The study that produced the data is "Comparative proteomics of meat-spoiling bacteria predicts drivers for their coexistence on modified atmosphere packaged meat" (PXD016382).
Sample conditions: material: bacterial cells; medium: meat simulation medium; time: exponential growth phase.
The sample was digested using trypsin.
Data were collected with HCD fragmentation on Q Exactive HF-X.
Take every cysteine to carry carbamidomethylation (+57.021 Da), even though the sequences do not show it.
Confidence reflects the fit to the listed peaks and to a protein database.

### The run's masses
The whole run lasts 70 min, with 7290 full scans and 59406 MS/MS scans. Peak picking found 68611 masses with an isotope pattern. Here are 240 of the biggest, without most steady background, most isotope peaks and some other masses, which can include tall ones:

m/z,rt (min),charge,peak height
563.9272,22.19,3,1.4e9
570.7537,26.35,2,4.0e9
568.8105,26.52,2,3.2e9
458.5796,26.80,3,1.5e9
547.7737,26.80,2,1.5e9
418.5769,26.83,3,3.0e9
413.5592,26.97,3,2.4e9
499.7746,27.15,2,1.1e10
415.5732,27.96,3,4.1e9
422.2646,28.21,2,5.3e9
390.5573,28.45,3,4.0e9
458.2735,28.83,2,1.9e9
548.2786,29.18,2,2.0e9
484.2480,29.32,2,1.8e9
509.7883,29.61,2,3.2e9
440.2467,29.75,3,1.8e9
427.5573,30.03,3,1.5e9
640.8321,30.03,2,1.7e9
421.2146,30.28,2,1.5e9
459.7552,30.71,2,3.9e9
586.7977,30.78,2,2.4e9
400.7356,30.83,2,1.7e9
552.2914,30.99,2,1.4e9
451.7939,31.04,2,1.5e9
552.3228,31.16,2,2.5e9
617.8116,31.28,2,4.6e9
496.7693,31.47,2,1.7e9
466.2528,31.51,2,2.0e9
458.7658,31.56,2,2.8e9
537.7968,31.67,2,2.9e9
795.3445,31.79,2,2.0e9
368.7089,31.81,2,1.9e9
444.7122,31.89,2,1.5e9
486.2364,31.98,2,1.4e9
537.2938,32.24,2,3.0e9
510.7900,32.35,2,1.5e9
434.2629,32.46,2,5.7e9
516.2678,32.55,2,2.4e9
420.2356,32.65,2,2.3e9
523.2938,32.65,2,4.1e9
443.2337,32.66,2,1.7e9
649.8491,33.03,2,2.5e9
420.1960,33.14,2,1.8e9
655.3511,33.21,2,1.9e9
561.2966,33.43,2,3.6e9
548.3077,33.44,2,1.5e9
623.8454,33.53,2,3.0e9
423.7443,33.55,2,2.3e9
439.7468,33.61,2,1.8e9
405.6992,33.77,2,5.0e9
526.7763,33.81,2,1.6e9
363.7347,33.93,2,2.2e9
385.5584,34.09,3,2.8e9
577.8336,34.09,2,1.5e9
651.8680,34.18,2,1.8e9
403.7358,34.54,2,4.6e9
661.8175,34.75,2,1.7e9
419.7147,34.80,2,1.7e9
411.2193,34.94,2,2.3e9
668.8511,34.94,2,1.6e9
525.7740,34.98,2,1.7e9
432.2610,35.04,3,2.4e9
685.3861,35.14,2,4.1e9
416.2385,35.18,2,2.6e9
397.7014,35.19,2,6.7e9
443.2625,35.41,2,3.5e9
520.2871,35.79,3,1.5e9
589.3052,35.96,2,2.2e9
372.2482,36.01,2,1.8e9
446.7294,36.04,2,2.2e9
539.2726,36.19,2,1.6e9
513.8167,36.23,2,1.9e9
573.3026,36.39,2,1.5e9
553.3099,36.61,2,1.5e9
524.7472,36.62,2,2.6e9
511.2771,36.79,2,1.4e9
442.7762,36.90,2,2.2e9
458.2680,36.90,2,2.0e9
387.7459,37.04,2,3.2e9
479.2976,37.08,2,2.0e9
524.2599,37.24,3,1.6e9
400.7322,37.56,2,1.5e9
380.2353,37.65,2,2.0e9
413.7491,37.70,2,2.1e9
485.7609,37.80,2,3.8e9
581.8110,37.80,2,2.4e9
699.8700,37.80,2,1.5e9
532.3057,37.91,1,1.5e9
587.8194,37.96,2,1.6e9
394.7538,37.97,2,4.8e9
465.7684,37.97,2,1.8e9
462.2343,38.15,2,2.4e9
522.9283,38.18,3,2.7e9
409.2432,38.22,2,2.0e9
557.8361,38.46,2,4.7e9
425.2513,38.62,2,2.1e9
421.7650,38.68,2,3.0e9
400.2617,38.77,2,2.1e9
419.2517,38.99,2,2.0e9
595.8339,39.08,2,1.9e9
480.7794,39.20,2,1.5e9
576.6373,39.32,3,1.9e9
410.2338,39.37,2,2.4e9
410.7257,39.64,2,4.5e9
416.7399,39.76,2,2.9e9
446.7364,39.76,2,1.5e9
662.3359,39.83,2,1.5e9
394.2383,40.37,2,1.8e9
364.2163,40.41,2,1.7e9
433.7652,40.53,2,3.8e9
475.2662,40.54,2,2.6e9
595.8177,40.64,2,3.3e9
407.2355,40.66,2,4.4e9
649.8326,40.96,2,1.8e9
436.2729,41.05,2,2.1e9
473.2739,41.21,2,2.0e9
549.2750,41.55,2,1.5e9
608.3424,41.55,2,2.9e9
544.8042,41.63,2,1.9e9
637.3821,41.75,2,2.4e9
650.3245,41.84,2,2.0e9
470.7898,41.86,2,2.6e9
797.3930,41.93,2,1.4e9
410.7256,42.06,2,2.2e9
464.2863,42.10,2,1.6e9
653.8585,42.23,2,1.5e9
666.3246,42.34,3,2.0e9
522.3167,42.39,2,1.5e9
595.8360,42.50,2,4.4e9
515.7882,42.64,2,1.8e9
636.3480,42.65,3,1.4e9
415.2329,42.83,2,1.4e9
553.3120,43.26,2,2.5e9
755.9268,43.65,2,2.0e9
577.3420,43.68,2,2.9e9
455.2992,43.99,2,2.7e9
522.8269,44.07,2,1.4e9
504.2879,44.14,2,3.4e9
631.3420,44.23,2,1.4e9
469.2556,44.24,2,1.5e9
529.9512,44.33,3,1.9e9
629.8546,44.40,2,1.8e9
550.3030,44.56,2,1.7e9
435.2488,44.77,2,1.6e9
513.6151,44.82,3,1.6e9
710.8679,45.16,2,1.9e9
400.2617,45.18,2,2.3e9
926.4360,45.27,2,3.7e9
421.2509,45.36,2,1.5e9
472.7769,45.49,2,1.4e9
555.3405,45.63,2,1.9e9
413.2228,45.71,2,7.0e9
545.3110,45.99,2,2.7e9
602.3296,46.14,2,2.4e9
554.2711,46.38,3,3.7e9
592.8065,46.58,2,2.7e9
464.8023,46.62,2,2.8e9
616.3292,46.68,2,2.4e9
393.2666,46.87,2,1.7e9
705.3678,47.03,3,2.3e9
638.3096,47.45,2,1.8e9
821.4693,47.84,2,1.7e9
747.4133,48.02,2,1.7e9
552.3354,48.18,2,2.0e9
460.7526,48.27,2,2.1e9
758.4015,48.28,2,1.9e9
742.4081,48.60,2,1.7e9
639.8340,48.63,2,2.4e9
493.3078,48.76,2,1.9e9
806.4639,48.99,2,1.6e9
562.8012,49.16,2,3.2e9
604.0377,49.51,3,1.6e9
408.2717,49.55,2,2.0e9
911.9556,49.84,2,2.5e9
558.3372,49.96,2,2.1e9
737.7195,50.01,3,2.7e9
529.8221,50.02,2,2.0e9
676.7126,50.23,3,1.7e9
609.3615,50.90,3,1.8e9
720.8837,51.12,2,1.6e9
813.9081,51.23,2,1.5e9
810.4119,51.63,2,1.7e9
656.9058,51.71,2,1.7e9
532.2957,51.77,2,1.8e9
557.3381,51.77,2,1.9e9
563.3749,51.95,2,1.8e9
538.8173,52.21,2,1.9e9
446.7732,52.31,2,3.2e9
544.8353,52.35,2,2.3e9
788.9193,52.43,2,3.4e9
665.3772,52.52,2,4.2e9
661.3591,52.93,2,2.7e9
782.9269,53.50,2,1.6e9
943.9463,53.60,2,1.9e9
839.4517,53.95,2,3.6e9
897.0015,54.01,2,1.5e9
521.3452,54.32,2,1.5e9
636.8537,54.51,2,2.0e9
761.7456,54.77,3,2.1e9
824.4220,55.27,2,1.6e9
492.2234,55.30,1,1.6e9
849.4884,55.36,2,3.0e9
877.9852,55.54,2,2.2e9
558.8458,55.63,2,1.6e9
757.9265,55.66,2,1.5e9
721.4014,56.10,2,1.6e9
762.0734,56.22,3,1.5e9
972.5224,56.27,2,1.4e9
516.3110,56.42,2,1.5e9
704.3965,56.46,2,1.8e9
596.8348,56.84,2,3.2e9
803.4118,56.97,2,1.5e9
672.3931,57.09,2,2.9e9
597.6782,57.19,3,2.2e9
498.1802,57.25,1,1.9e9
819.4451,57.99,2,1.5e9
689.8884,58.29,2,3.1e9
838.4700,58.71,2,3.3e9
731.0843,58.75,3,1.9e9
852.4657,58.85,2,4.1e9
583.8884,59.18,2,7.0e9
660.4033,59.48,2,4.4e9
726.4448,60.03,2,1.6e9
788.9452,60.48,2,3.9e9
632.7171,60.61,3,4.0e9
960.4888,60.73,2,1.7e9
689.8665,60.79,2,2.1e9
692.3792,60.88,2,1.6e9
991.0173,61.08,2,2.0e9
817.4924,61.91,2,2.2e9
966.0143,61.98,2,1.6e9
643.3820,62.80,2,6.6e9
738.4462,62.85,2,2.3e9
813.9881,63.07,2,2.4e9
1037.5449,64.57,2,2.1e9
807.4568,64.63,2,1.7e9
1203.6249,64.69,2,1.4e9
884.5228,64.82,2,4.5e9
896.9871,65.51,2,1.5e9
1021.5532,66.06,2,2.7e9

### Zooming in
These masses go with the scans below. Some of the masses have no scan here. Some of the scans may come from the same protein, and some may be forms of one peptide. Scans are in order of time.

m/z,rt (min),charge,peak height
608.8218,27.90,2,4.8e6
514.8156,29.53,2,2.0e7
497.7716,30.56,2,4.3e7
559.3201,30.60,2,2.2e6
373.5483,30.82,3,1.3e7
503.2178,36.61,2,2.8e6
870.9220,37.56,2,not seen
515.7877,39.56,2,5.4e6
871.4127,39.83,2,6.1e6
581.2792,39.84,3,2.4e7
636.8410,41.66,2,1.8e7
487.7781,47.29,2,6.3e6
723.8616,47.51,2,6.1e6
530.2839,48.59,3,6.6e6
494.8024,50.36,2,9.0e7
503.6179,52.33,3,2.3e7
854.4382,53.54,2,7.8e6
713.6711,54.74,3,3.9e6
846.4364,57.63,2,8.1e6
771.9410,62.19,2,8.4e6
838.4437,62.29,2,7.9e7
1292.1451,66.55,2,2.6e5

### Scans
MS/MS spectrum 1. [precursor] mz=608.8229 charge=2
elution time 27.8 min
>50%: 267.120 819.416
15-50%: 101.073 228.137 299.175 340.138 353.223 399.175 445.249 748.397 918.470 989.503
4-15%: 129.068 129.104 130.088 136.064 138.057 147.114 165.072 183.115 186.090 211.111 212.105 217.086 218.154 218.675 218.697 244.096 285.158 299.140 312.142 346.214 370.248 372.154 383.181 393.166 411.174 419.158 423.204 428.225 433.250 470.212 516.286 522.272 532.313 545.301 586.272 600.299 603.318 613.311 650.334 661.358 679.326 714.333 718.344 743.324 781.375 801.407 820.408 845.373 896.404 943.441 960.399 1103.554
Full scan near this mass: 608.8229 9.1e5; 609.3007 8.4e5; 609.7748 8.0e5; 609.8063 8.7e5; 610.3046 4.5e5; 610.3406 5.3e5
Peak labels: y1 (147.11), y4 (445.25), y5 (516.29), y6 (603.32), y7 (718.34), y9 (918.47), y10 (989.50), y11 (1103.55), b2 (228.14), b3 (299.18), y1-H2O (129.10), y1-NH3 (130.09), y4-NH3 (428.23), b2-NH3 (211.11), precursor-NH3++ (600.30), int. NAV (285.16), int. PNS (299.14)
Candidate peptides:
- INAVTN(+0.98)SAPNSK: 0.99

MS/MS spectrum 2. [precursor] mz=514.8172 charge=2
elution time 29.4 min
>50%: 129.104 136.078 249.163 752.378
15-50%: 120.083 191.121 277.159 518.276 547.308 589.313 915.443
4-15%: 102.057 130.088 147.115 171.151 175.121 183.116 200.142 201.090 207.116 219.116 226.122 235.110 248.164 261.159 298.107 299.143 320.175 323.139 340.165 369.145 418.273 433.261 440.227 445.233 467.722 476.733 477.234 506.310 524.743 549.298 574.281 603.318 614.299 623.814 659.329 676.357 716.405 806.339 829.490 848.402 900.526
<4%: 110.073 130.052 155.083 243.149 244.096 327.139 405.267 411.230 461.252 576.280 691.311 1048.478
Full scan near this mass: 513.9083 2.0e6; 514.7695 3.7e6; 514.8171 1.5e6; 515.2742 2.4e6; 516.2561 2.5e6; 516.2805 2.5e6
Peak labels: y1 (147.12), y2 (261.16), y5 (603.32), y6 (716.41), y7 (829.49), y8 (900.53), b2 (200.14), y1-H2O (129.10), y1-NH3 (130.09), y2-H2O (243.15), b2-NH3 (183.12), E immonium (102.06)
Candidate peptides:
- KALINEVNK: 0.90
Apparently also in the isolation window: IYYAGSAQR/2 at m/z 514.77, with y1 (175.12), b2 (277.16), b3 (440.23), y4 (461.25), y5 (518.28), y6 (589.31), y7 (752.38), y8 (915.44)

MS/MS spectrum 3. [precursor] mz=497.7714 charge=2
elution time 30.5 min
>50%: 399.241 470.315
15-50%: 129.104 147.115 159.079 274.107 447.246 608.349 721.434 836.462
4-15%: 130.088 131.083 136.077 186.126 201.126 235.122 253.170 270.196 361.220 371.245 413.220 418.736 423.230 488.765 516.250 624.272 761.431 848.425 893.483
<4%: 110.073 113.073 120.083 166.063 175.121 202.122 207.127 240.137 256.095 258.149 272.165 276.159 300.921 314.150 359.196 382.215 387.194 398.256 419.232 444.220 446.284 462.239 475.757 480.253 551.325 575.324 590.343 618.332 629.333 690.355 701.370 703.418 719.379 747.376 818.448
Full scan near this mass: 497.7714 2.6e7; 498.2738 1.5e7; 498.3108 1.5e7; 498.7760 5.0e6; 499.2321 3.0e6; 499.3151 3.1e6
Peak labels: y1 (147.12), y2 (276.16), y3 (423.23), y4 (551.33), y5 (608.35), y6 (721.43), y6++ (361.22), y7 (836.46), y7++ (418.74), y8 (893.48), y8++ (447.25), b2 (159.08), b3 (274.11), b4 (387.19), b5 (444.22), b7 (719.38), b8 (848.43), y1-H2O (129.10), y1-NH3 (130.09), y2-H2O (258.15), y5-H2O (590.34), y6-H2O (703.42), y7-H2O (818.45), b3-H2O (256.10), b7-H2O (701.37), a2 (131.08), a4 (359.20), precursor-H2O++ (488.77), int. GK (186.13), int. LGKF (446.28), int. GKFE (462.24), F immonium (120.08)
Candidate peptides:
- TGDLGKFEK: 0.99

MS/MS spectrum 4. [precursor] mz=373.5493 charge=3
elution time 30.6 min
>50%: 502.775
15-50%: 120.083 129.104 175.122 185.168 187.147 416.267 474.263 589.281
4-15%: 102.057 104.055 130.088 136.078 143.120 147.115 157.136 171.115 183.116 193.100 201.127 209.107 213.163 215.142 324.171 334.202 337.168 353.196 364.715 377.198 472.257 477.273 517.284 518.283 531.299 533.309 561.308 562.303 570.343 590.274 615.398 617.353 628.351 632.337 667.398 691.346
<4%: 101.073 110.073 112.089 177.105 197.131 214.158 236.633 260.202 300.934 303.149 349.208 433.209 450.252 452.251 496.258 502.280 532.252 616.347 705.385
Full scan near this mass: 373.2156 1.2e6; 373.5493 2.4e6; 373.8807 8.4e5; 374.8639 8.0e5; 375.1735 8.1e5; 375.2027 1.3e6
Peak labels: y1 (147.12), y5 (562.30), y6 (691.35), y8++ (452.25), b2 (215.14), y1-H2O (129.10), y1-NH3 (130.09), y6-H2O++ (337.17), b2-H2O (197.13), a2 (187.15), E immonium (102.06), R-NH3 immonium (112.09)
Candidate peptides:
- TLVIESDGRK via the M+1 peak: 0.45

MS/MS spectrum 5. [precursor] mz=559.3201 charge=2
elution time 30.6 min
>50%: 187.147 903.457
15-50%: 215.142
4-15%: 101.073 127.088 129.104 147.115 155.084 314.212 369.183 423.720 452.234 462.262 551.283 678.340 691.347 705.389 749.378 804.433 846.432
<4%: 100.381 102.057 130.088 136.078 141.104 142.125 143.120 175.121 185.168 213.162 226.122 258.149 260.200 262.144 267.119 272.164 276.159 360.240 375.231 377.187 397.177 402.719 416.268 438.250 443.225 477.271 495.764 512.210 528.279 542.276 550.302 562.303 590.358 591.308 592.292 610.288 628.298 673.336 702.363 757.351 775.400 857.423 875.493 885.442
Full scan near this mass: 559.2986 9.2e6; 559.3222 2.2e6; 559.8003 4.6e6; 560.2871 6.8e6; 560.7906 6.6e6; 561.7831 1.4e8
Peak labels: y1 (147.12), y3 (360.24), y5 (562.30), y6 (691.35), y7 (804.43), y7++ (402.72), b2 (215.14), b3 (314.21), y1-H2O (129.10), y1-NH3 (130.09), y6-H2O (673.34), a2 (187.15), int. LV-CO (185.17), int. LV (213.16), E immonium (102.06)
Candidate peptides:
- TLVIESDGRK: 0.98

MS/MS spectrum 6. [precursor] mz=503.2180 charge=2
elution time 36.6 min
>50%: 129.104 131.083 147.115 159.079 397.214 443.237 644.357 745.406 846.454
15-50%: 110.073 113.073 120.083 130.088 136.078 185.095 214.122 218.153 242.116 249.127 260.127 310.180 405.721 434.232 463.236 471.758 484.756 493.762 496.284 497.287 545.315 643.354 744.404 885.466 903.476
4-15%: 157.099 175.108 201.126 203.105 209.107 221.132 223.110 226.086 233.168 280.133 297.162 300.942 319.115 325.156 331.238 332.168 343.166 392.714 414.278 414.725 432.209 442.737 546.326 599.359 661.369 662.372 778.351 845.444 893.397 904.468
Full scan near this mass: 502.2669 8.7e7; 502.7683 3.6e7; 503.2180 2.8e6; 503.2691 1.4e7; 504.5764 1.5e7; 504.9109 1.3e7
Peak labels: nothing assigned
Candidate peptides: unidentified

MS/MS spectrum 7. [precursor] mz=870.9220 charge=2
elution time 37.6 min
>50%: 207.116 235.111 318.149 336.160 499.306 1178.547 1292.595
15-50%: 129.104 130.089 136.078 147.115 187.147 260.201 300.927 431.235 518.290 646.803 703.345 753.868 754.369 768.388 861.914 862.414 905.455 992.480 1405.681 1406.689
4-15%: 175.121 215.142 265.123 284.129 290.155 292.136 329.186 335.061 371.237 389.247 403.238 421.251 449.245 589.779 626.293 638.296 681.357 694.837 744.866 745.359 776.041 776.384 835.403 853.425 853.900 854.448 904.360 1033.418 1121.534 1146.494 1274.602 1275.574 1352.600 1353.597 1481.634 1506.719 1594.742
Peak labels: y1 (147.12), y2 (260.20), y3 (389.25), y4 (518.29), y5 (681.36), y6 (768.39), y7 (905.46), y8 (992.48), y9 (1121.53), y10 (1178.55), y10++ (589.78), y11 (1292.60), y11++ (646.80), y12 (1405.68), y12++ (703.35), y13 (1506.72), y13++ (753.87), y14++ (835.40), b2 (235.11), b3 (336.16), b4 (449.25), b12 (1352.60), b13 (1481.63), y1-H2O (129.10), y1-NH3 (130.09), y3-H2O (371.24), y11-NH3 (1275.57), y12-NH3++ (694.84), y13-H2O++ (744.87), y13-NH3++ (745.36), b3-H2O (318.15), b4-H2O (431.24), a2 (207.12), a4 (421.25), precursor-H2O++ (861.91), precursor-NH3++ (862.41), int. TI-CO (187.15), int. TI (215.14), int. YT (265.12), int. TIN (329.19), Y immonium (136.08), y13++ isotope (754.37), b12 isotope (1353.60), y12 isotope (1406.69)
Candidate peptides:
- AYTINGESHSYEELK: 0.99

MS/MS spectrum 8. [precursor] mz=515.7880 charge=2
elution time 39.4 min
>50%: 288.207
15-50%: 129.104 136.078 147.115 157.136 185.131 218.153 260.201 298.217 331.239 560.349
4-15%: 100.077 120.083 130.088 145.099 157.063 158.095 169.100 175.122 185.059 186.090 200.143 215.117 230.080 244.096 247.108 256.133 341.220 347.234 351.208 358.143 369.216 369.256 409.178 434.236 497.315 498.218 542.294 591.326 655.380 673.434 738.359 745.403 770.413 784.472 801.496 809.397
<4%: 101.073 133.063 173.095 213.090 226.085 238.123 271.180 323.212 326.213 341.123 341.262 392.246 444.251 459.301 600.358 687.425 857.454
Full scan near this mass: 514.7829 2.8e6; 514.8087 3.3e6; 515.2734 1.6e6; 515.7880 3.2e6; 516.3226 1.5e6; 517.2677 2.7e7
Peak labels: y1 (147.12), y2 (260.20), y3 (331.24), y4 (459.30), y5 (560.35), y6 (673.43), y7 (801.50), b2 (230.08), b3 (358.14), y1-H2O (129.10), y1-NH3 (130.09), y7-NH3 (784.47), y7-H2O++ (392.25), Q immonium (101.07)
Candidate peptides:
- NN(+0.98)QLTQAIK: 0.70
- N(+0.98)NQLTQAIK: 0.30

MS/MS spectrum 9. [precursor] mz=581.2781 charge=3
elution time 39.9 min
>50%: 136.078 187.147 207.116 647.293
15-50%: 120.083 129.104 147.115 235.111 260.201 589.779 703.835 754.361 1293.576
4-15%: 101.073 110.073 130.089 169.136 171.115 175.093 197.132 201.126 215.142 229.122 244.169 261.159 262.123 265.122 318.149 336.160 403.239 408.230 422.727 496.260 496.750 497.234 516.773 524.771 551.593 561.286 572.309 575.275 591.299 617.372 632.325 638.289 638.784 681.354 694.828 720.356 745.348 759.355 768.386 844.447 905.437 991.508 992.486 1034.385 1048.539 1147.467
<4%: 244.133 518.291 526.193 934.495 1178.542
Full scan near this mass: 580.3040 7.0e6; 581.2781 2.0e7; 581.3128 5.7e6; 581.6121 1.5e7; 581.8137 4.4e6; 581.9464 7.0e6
Relative to scan 7, the neutral mass is about 0.98 Da heavier. Shared peaks include scan 7's y1, y2, y4, y5, y6, y8, y10 and y10++. Shifted by that mass, divided by the ion's charge: that scan's y11 to 1293.58, y11++ to 647.29, y12++ to 703.84, y13++ to 754.36.
Peak labels: y1 (147.12), y2 (260.20), y4 (518.29), y5 (681.35), y6 (768.39), y8 (992.49), y8++ (496.75), y10 (1178.54), y10++ (589.78), y11 (1293.58), y11++ (647.29), y12++ (703.84), y13++ (754.36), b2 (235.11), b3 (336.16), y1-H2O (129.10), y1-NH3 (130.09), y11-H2O++ (638.29), y11-NH3++ (638.78), y12-H2O++ (694.83), y13-H2O++ (745.35), b3-H2O (318.15), a2 (207.12), precursor-H2O+++ (575.28), int. TI-CO (187.15), int. TI-H2O (197.13), int. IN(+0.98)-CO (201.13), int. TI (215.14), int. IN(+0.98) (229.12), int. YT (265.12), H immonium (110.07), Y immonium (136.08)
Candidate peptides:
- AYTIN(+0.98)GESHSYEELK: 0.99

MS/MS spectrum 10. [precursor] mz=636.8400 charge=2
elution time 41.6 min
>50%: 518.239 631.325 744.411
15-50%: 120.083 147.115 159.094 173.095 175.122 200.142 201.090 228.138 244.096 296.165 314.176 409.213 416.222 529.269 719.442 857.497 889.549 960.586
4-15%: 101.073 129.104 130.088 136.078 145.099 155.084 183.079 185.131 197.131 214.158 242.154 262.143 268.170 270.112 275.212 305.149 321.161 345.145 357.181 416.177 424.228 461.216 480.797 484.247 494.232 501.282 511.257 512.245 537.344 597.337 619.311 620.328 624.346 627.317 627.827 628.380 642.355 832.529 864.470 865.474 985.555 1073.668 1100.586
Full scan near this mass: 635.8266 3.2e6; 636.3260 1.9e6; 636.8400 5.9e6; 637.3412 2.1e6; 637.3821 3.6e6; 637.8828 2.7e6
Peak labels: y1 (175.12), y4 (461.22), y5 (518.24), y6 (631.33), y7 (744.41), y8 (857.50), y9 (985.56), y10 (1100.59), b2 (173.10), b5 (529.27), b6 (642.36), b2-H2O (155.08), b3-H2O (270.11), b5-H2O (511.26), b5-NH3 (512.25), b6-H2O (624.35), a2 (145.10), int. QL-CO (214.16), int. IGG (228.14), int. QL (242.15), int. DQ (244.10), int. TDQ (345.15), int. DQL (357.18), Q immonium (101.07)
Candidate peptides:
- ATDQLLIGGNDR: 0.99
Apparently also in the isolation window: EAIAGLTETLKK/2 at m/z 637.38, with y1 (147.12), b2 (201.09), y2 (275.21), b3 (314.18), y6 (719.44), y7 (832.53), y8 (889.55), y9 (960.59), y10 (1073.67)

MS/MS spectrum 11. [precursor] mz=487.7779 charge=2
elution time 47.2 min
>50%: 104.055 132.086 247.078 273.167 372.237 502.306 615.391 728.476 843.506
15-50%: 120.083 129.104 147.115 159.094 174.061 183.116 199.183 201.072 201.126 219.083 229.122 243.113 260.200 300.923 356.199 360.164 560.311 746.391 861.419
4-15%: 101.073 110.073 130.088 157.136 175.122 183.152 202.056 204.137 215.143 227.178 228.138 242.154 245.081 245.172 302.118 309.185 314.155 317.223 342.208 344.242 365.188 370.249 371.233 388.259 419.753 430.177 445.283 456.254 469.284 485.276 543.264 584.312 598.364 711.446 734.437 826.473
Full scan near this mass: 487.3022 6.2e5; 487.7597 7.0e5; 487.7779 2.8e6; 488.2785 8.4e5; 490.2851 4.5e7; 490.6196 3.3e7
Peak labels: y1 (147.12), y2 (260.20), y3 (388.26), y4 (502.31), y5 (615.39), y6 (728.48), y7 (843.51), b2 (247.08), b3 (360.16), y1-H2O (129.10), y1-NH3 (130.09), y3-H2O (370.25), y3-NH3 (371.23), y4-NH3 (485.28), y5-NH3 (598.36), y6-NH3 (711.45), y7-NH3 (826.47), a2 (219.08), int. II-CO (199.18), int. II (227.18), int. IN (228.14), int. QL (242.15), int. NQ (243.11), int. DII (342.21), int. INQ (356.20), int. DIIN (456.25), int. IINQ (469.28), Q immonium (101.07), M immonium (104.06)
Candidate peptides:
- MDIINQLK: 0.99
Apparently also in the isolation window: LDWDQLGK/2 at m/z 487.76, with y2 (204.14), b2 (229.12), y3 (317.22), y4 (445.28), y5 (560.31), y6 (746.39), y7 (861.42)

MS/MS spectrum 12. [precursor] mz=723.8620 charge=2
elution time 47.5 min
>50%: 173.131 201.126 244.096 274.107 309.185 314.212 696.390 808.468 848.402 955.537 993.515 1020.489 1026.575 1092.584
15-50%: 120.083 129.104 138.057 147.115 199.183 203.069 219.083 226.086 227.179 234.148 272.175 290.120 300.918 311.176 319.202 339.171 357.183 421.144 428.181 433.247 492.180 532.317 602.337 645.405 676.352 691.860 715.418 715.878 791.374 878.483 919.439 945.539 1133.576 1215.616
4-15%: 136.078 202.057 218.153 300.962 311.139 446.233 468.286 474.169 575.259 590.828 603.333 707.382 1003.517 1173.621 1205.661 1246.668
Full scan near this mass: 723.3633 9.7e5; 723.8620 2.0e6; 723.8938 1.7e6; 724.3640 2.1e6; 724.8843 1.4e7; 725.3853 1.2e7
Peak labels: y1 (147.12), y2 (218.15), y3 (319.20), y4 (433.25), y5 (532.32), y6 (645.41), y7 (808.47), y8 (955.54), y9 (1026.58), y10 (1173.62), b2 (203.07), b3 (274.11), b4 (421.14), b5 (492.18), y1-H2O (129.10), y2-NH3 (201.13), b5-CH4SO (428.18), b5-H2O (474.17), precursor-CH4SO++ (691.86), int. AM(+15.99)A (290.12), F immonium (120.08), Y immonium (136.08)
Candidate peptides:
- SDAM(+15.99)AFYLVNTAK: 0.99

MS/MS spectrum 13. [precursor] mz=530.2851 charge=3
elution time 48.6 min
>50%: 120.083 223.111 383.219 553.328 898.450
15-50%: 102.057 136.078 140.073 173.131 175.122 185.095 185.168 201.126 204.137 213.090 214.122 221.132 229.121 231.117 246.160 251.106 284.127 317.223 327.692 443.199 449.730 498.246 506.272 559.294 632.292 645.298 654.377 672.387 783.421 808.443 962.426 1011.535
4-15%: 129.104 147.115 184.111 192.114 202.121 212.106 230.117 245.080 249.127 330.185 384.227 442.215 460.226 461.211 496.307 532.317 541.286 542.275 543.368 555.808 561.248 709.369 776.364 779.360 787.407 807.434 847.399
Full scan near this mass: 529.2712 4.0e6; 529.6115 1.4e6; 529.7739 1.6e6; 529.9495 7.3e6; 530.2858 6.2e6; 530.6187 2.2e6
Peak labels: y1 (175.12), y2 (246.16), y3 (383.22), y3++ (192.11), y4 (496.31), y5 (553.33), y6 (654.38), y6++ (327.69), y7 (783.42), y8 (898.45), y8++ (449.73), y9 (1011.54), y9++ (506.27), y10++ (555.81), b2 (230.12), b2-H2O (212.11), b2-NH3 (213.09), b4-H2O (460.23), b4-NH3 (461.21), b5-H2O (559.29), b6-H2O (672.39), b7-H2O (787.41), a2 (202.12), int. TV-CO (173.13), int. TV (201.13), int. TF-CO (221.13), int. ID (229.12), int. TF-H2O (231.12), int. DE (245.08), int. TF (249.13), E immonium (102.06), F immonium (120.08)
Candidate peptides:
- QTFTVIDETGIHAR via the M+1 peak: 0.90

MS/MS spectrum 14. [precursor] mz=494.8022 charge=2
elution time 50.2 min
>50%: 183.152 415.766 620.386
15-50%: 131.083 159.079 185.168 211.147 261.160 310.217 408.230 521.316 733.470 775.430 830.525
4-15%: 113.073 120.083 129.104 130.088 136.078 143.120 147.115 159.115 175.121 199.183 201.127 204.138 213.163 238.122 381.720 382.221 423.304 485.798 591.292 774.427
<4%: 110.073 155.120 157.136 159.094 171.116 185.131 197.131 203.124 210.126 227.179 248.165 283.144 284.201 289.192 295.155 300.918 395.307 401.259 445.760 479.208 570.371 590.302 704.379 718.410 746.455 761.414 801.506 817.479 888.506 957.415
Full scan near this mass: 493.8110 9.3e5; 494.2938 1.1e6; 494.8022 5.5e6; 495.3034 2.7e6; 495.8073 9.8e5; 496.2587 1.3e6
Peak labels: y1 (147.12), y2 (204.14), y3 (261.16), y4 (408.23), y5 (521.32), y6 (620.39), y7 (733.47), y8 (830.53), y8++ (415.77), b2 (159.08), y1-H2O (129.10), y1-NH3 (130.09), b3-H2O (238.12), a2 (131.08), precursor-H2O++ (485.80), int. PI-CO (183.15), int. IV-CO (185.17), int. PI (211.15), int. IV (213.16), int. PIV (310.22), int. PIVI (423.30), int. PIVIF (570.37), F immonium (120.08)
Candidate peptides:
- GTPIVIFGGK: 0.99

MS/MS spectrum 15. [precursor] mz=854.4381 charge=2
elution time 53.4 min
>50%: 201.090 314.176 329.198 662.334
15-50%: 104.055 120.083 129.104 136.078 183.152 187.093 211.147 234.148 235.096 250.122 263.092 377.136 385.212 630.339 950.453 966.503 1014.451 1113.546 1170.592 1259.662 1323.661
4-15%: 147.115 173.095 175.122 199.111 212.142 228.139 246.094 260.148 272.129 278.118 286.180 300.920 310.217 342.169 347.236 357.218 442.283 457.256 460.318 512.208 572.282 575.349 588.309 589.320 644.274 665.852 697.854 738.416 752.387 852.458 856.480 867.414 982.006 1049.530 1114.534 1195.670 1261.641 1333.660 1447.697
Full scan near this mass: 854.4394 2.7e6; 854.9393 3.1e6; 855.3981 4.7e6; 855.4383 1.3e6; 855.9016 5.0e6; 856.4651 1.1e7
Peak labels: y1 (175.12), y3 (329.20), y4 (442.28), y5 (589.32), y6 (752.39), y7 (867.41), y8 (1014.45), y11 (1323.66), y11++ (662.33), y12++ (697.85), b2 (201.09), b3 (314.18), b4 (385.21), y8-CH4SO (950.45), y9-CH4SO (1049.53), y11-CH4SO (1259.66), y11-CH4SO++ (630.34), y12-CH4SO++ (665.85), a2 (173.10), a3 (286.18), a4 (357.22), int. PL-CO (183.15), int. PL (211.15), int. PLV (310.22), int. PLVM(+15.99) (457.26), int. PLVM(+15.99)D (572.28), M immonium (104.06), Y immonium (136.08)
Candidate peptides:
- AELAPLVM(+15.99)DYM(+15.99)IPGR: 0.99
Apparently also in the isolation window: MMNYGFNNYDLISK/2 at m/z 855.40, with y1 (147.12), y2 (234.15), b2 (263.09), y3 (347.24), b3 (377.14), y4 (460.32), y5 (575.35), y6 (738.42), y7 (852.46), y8 (966.50), y10 (1170.59), y11 (1333.66), y12 (1447.70)

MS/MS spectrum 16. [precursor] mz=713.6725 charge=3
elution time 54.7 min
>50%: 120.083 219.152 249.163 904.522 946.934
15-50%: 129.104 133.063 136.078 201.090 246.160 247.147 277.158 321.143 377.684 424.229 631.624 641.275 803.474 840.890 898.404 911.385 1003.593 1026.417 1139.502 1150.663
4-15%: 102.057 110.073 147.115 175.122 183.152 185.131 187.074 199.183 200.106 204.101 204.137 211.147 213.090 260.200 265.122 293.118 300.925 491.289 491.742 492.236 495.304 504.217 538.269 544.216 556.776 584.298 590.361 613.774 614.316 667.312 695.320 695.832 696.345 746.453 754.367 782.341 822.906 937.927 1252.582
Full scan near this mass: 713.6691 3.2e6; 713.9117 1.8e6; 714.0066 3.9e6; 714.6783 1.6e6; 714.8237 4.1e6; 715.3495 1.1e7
Peak labels: y1 (175.12), y2 (246.16), y4 (538.27), y5 (667.31), y6 (782.34), y7 (911.39), y8 (1026.42), y9 (1139.50), y10 (1252.58), y11++ (695.32), y14++ (840.89), y15++ (898.40), y16++ (946.93), y16+++ (631.62), b2 (247.15), y16-H2O++ (937.93), b9-NH3++ (492.24), a2 (219.15), int. EA (201.09), int. PN(+0.98) (213.09), int. EY-CO (265.12), int. EY (293.12), int. PN(+0.98)GSF (504.22), int. PN(+0.98)GSFH (641.28), E immonium (102.06), H immonium (110.07), F immonium (120.08), Y immonium (136.08)
Candidate peptides:
- VFPN(+0.98)GSFHLLDEDEYEAR: 0.99

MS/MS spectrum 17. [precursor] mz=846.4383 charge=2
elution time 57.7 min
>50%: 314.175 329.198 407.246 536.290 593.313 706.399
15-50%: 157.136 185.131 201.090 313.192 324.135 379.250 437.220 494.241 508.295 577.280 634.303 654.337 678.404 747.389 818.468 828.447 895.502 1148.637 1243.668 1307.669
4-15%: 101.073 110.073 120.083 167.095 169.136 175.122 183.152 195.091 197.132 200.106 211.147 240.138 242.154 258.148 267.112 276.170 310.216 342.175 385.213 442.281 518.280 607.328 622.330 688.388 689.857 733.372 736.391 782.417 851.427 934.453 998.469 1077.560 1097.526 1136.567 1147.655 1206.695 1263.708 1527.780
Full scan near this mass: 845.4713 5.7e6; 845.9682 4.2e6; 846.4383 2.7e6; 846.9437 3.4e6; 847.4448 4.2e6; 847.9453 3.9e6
Against scan 15, this peptide measures about 16.00 Da lighter. The peaks in common include that scan's b2, b3, b4, y1, y3 and y4. Shifted by that mass, divided by the ion's charge: that scan's y6 to 736.39, y7 to 851.43, y11 to 1307.67, y11++ to 654.34, y12++ to 689.86.
Peak labels: y1 (175.12), y3 (329.20), y4 (442.28), y6 (736.39), y7 (851.43), y9 (1097.53), y11 (1307.67), y11++ (654.34), y12++ (689.86), b2 (201.09), b3 (314.18), b4 (385.21), y8-CH4SO (934.45), y11-CH4SO (1243.67), int. PLV (310.22)
Candidate peptides:
- AELAPLVM(+15.99)DYMIPGR: 0.99

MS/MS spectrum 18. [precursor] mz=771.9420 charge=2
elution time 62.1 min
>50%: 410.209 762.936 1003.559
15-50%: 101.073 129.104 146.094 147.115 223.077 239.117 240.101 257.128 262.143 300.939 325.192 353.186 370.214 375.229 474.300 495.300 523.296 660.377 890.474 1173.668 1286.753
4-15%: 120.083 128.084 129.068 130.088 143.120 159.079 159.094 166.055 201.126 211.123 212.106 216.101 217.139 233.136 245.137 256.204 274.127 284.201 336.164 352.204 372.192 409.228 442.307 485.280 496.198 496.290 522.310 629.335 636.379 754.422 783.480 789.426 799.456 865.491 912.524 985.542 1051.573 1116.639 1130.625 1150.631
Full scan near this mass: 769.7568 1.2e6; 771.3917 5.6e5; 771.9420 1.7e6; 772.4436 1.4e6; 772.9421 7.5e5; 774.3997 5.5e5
Peak labels: y1 (147.12), y2 (262.14), y3 (375.23), y4 (474.30), y5 (660.38), y6 (789.43), y7 (890.47), y8 (1003.56), y9 (1116.64), y10 (1173.67), y11 (1286.75), b2 (257.13), b3 (370.21), y1-H2O (129.10), y1-NH3 (130.09), y8-H2O (985.54), b2-H2O (239.12), b2-NH3 (240.10), b3-H2O (352.20), b3-NH3 (353.19), b4-H2O (409.23), b4-NH3 (410.21), b5-H2O (522.31), b5-NH3 (523.30), b6-NH3 (636.38), b8-H2O (865.49), b9-H2O (1051.57), b10-H2O (1150.63), a1 (101.07), precursor-H2O++ (762.94), int. LGI (284.20), W immonium (159.09)
Candidate peptides:
- QQLGILTEWVLDK: 0.99

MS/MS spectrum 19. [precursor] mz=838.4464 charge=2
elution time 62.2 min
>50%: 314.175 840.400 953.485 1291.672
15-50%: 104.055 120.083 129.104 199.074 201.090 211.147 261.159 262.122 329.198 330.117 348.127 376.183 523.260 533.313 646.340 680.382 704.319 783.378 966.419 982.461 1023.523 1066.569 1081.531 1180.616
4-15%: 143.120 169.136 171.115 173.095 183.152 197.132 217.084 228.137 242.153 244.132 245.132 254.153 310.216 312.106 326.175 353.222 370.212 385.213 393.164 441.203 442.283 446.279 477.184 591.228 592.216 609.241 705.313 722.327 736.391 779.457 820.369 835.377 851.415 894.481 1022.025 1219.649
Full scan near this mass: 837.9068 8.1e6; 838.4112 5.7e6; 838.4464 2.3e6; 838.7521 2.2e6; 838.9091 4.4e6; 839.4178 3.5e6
Compared with scan 17, the neutral mass is about 15.98 Da lighter. Shared peaks include scan 17's b2, b3, b4, y3, y4, y6 and y7. Moved by the same mass, divided by the ion's charge: scan 17's y9 to 1081.53, y11 to 1291.67, y11++ to 646.34.
Peak labels: y3 (329.20), y4 (442.28), y6 (736.39), y7 (851.42), y8 (982.46), y9 (1081.53), y11 (1291.67), y11++ (646.34), b2 (201.09), b3 (314.18), b4 (385.21), a2 (173.10), int. PLV (310.22), M immonium (104.06)
Candidate peptides:
- AELAPLVMDYMIPGR: 0.99
Apparently also in the isolation window: ESMFNIIGPYFDGGK/2 at m/z 837.91, with b2 (217.08), y3 (261.16), b3 (348.13), y5 (523.26), b5 (609.24), b6 (722.33), y7 (783.38), y8 (840.40), y9 (953.49), y10 (1066.57), y11 (1180.62)

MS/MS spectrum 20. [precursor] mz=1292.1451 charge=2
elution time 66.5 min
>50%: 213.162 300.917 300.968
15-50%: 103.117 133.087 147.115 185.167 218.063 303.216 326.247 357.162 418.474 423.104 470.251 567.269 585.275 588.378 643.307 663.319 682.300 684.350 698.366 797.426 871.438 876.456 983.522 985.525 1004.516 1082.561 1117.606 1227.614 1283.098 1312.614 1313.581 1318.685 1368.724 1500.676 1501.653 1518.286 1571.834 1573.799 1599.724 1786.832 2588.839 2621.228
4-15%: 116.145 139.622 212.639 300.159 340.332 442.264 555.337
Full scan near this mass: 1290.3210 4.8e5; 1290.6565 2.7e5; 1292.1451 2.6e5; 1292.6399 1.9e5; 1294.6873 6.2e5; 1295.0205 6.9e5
Peak labels: y1 (147.12), y5 (682.30), y11 (1312.61), y13 (1500.68), y14 (1599.72), b5 (470.25), b7 (698.37), b8 (797.43), b9 (983.52), b10 (1082.56), precursor-NH3++ (1283.10)
Candidate peptides:
- LPGMALDVWVSTPSFADICLM(+15.99)DK via the M+1 peak: 0.90

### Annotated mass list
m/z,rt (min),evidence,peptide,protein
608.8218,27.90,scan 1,INAVTN(+0.98)SAPNSK,dltA
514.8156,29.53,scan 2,KALINEVNK,dltA
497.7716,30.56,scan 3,TGDLGKFEK,dltA
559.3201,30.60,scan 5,TLVIESDGRK,DUF402 family protein (A0A1D2KWV4)
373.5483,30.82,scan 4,TLVIESDGRK via the M+1 peak (only a guess),"DUF402 family protein (A0A1D2KWV4), if the peptide is right"
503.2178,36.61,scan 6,unknown,-
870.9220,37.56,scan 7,AYTINGESHSYEELK,dltA
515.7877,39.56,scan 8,NN(+0.98)QLTQAIK (site uncertain),dltA
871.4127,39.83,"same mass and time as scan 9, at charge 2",AYTIN(+0.98)GESHSYEELK,dltA
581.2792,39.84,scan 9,AYTIN(+0.98)GESHSYEELK,dltA
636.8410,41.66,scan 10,ATDQLLIGGNDR,DUF402 family protein (A0A1D2KWV4)
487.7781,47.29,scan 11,MDIINQLK,recN
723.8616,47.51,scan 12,SDAM(+15.99)AFYLVNTAK,dltA
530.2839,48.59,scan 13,QTFTVIDETGIHAR via the M+1 peak,ptsH
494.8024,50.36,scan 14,GTPIVIFGGK,dltA
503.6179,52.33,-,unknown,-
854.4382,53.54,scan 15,AELAPLVM(+15.99)DYM(+15.99)IPGR,dltA
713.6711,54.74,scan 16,VFPN(+0.98)GSFHLLDEDEYEAR,DUF402 family protein (A0A1D2KWV4)
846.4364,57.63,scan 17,AELAPLVM(+15.99)DYMIPGR,dltA
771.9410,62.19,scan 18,QQLGILTEWVLDK,DUF402 family protein (A0A1D2KWV4)
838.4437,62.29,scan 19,AELAPLVMDYMIPGR,dltA
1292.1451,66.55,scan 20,LPGMALDVWVSTPSFADICLM(+15.99)DK via the M+1 peak,dltA

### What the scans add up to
- Scans 1, 2, 3, 7, 8, 9, 12, 14, 15, 17, 19 and 20: 9 peptides of D-alanine--D-alanyl carrier protein ligase (dltA, A0A1D2LZF9). These scans cover residues 7-33, 36-48, 52-61, 232-254, 382-390, 456-479 and 497-505 of its 505 residues.
- Scans 5, 10, 16 and 18: 4 peptides of DUF402 family protein (BTBSAS_260002, A0A1D2KWV4). These scans cover residues 33-54, 110-127 and 143-155 of its 187 residues. Scan 4 may belong here too.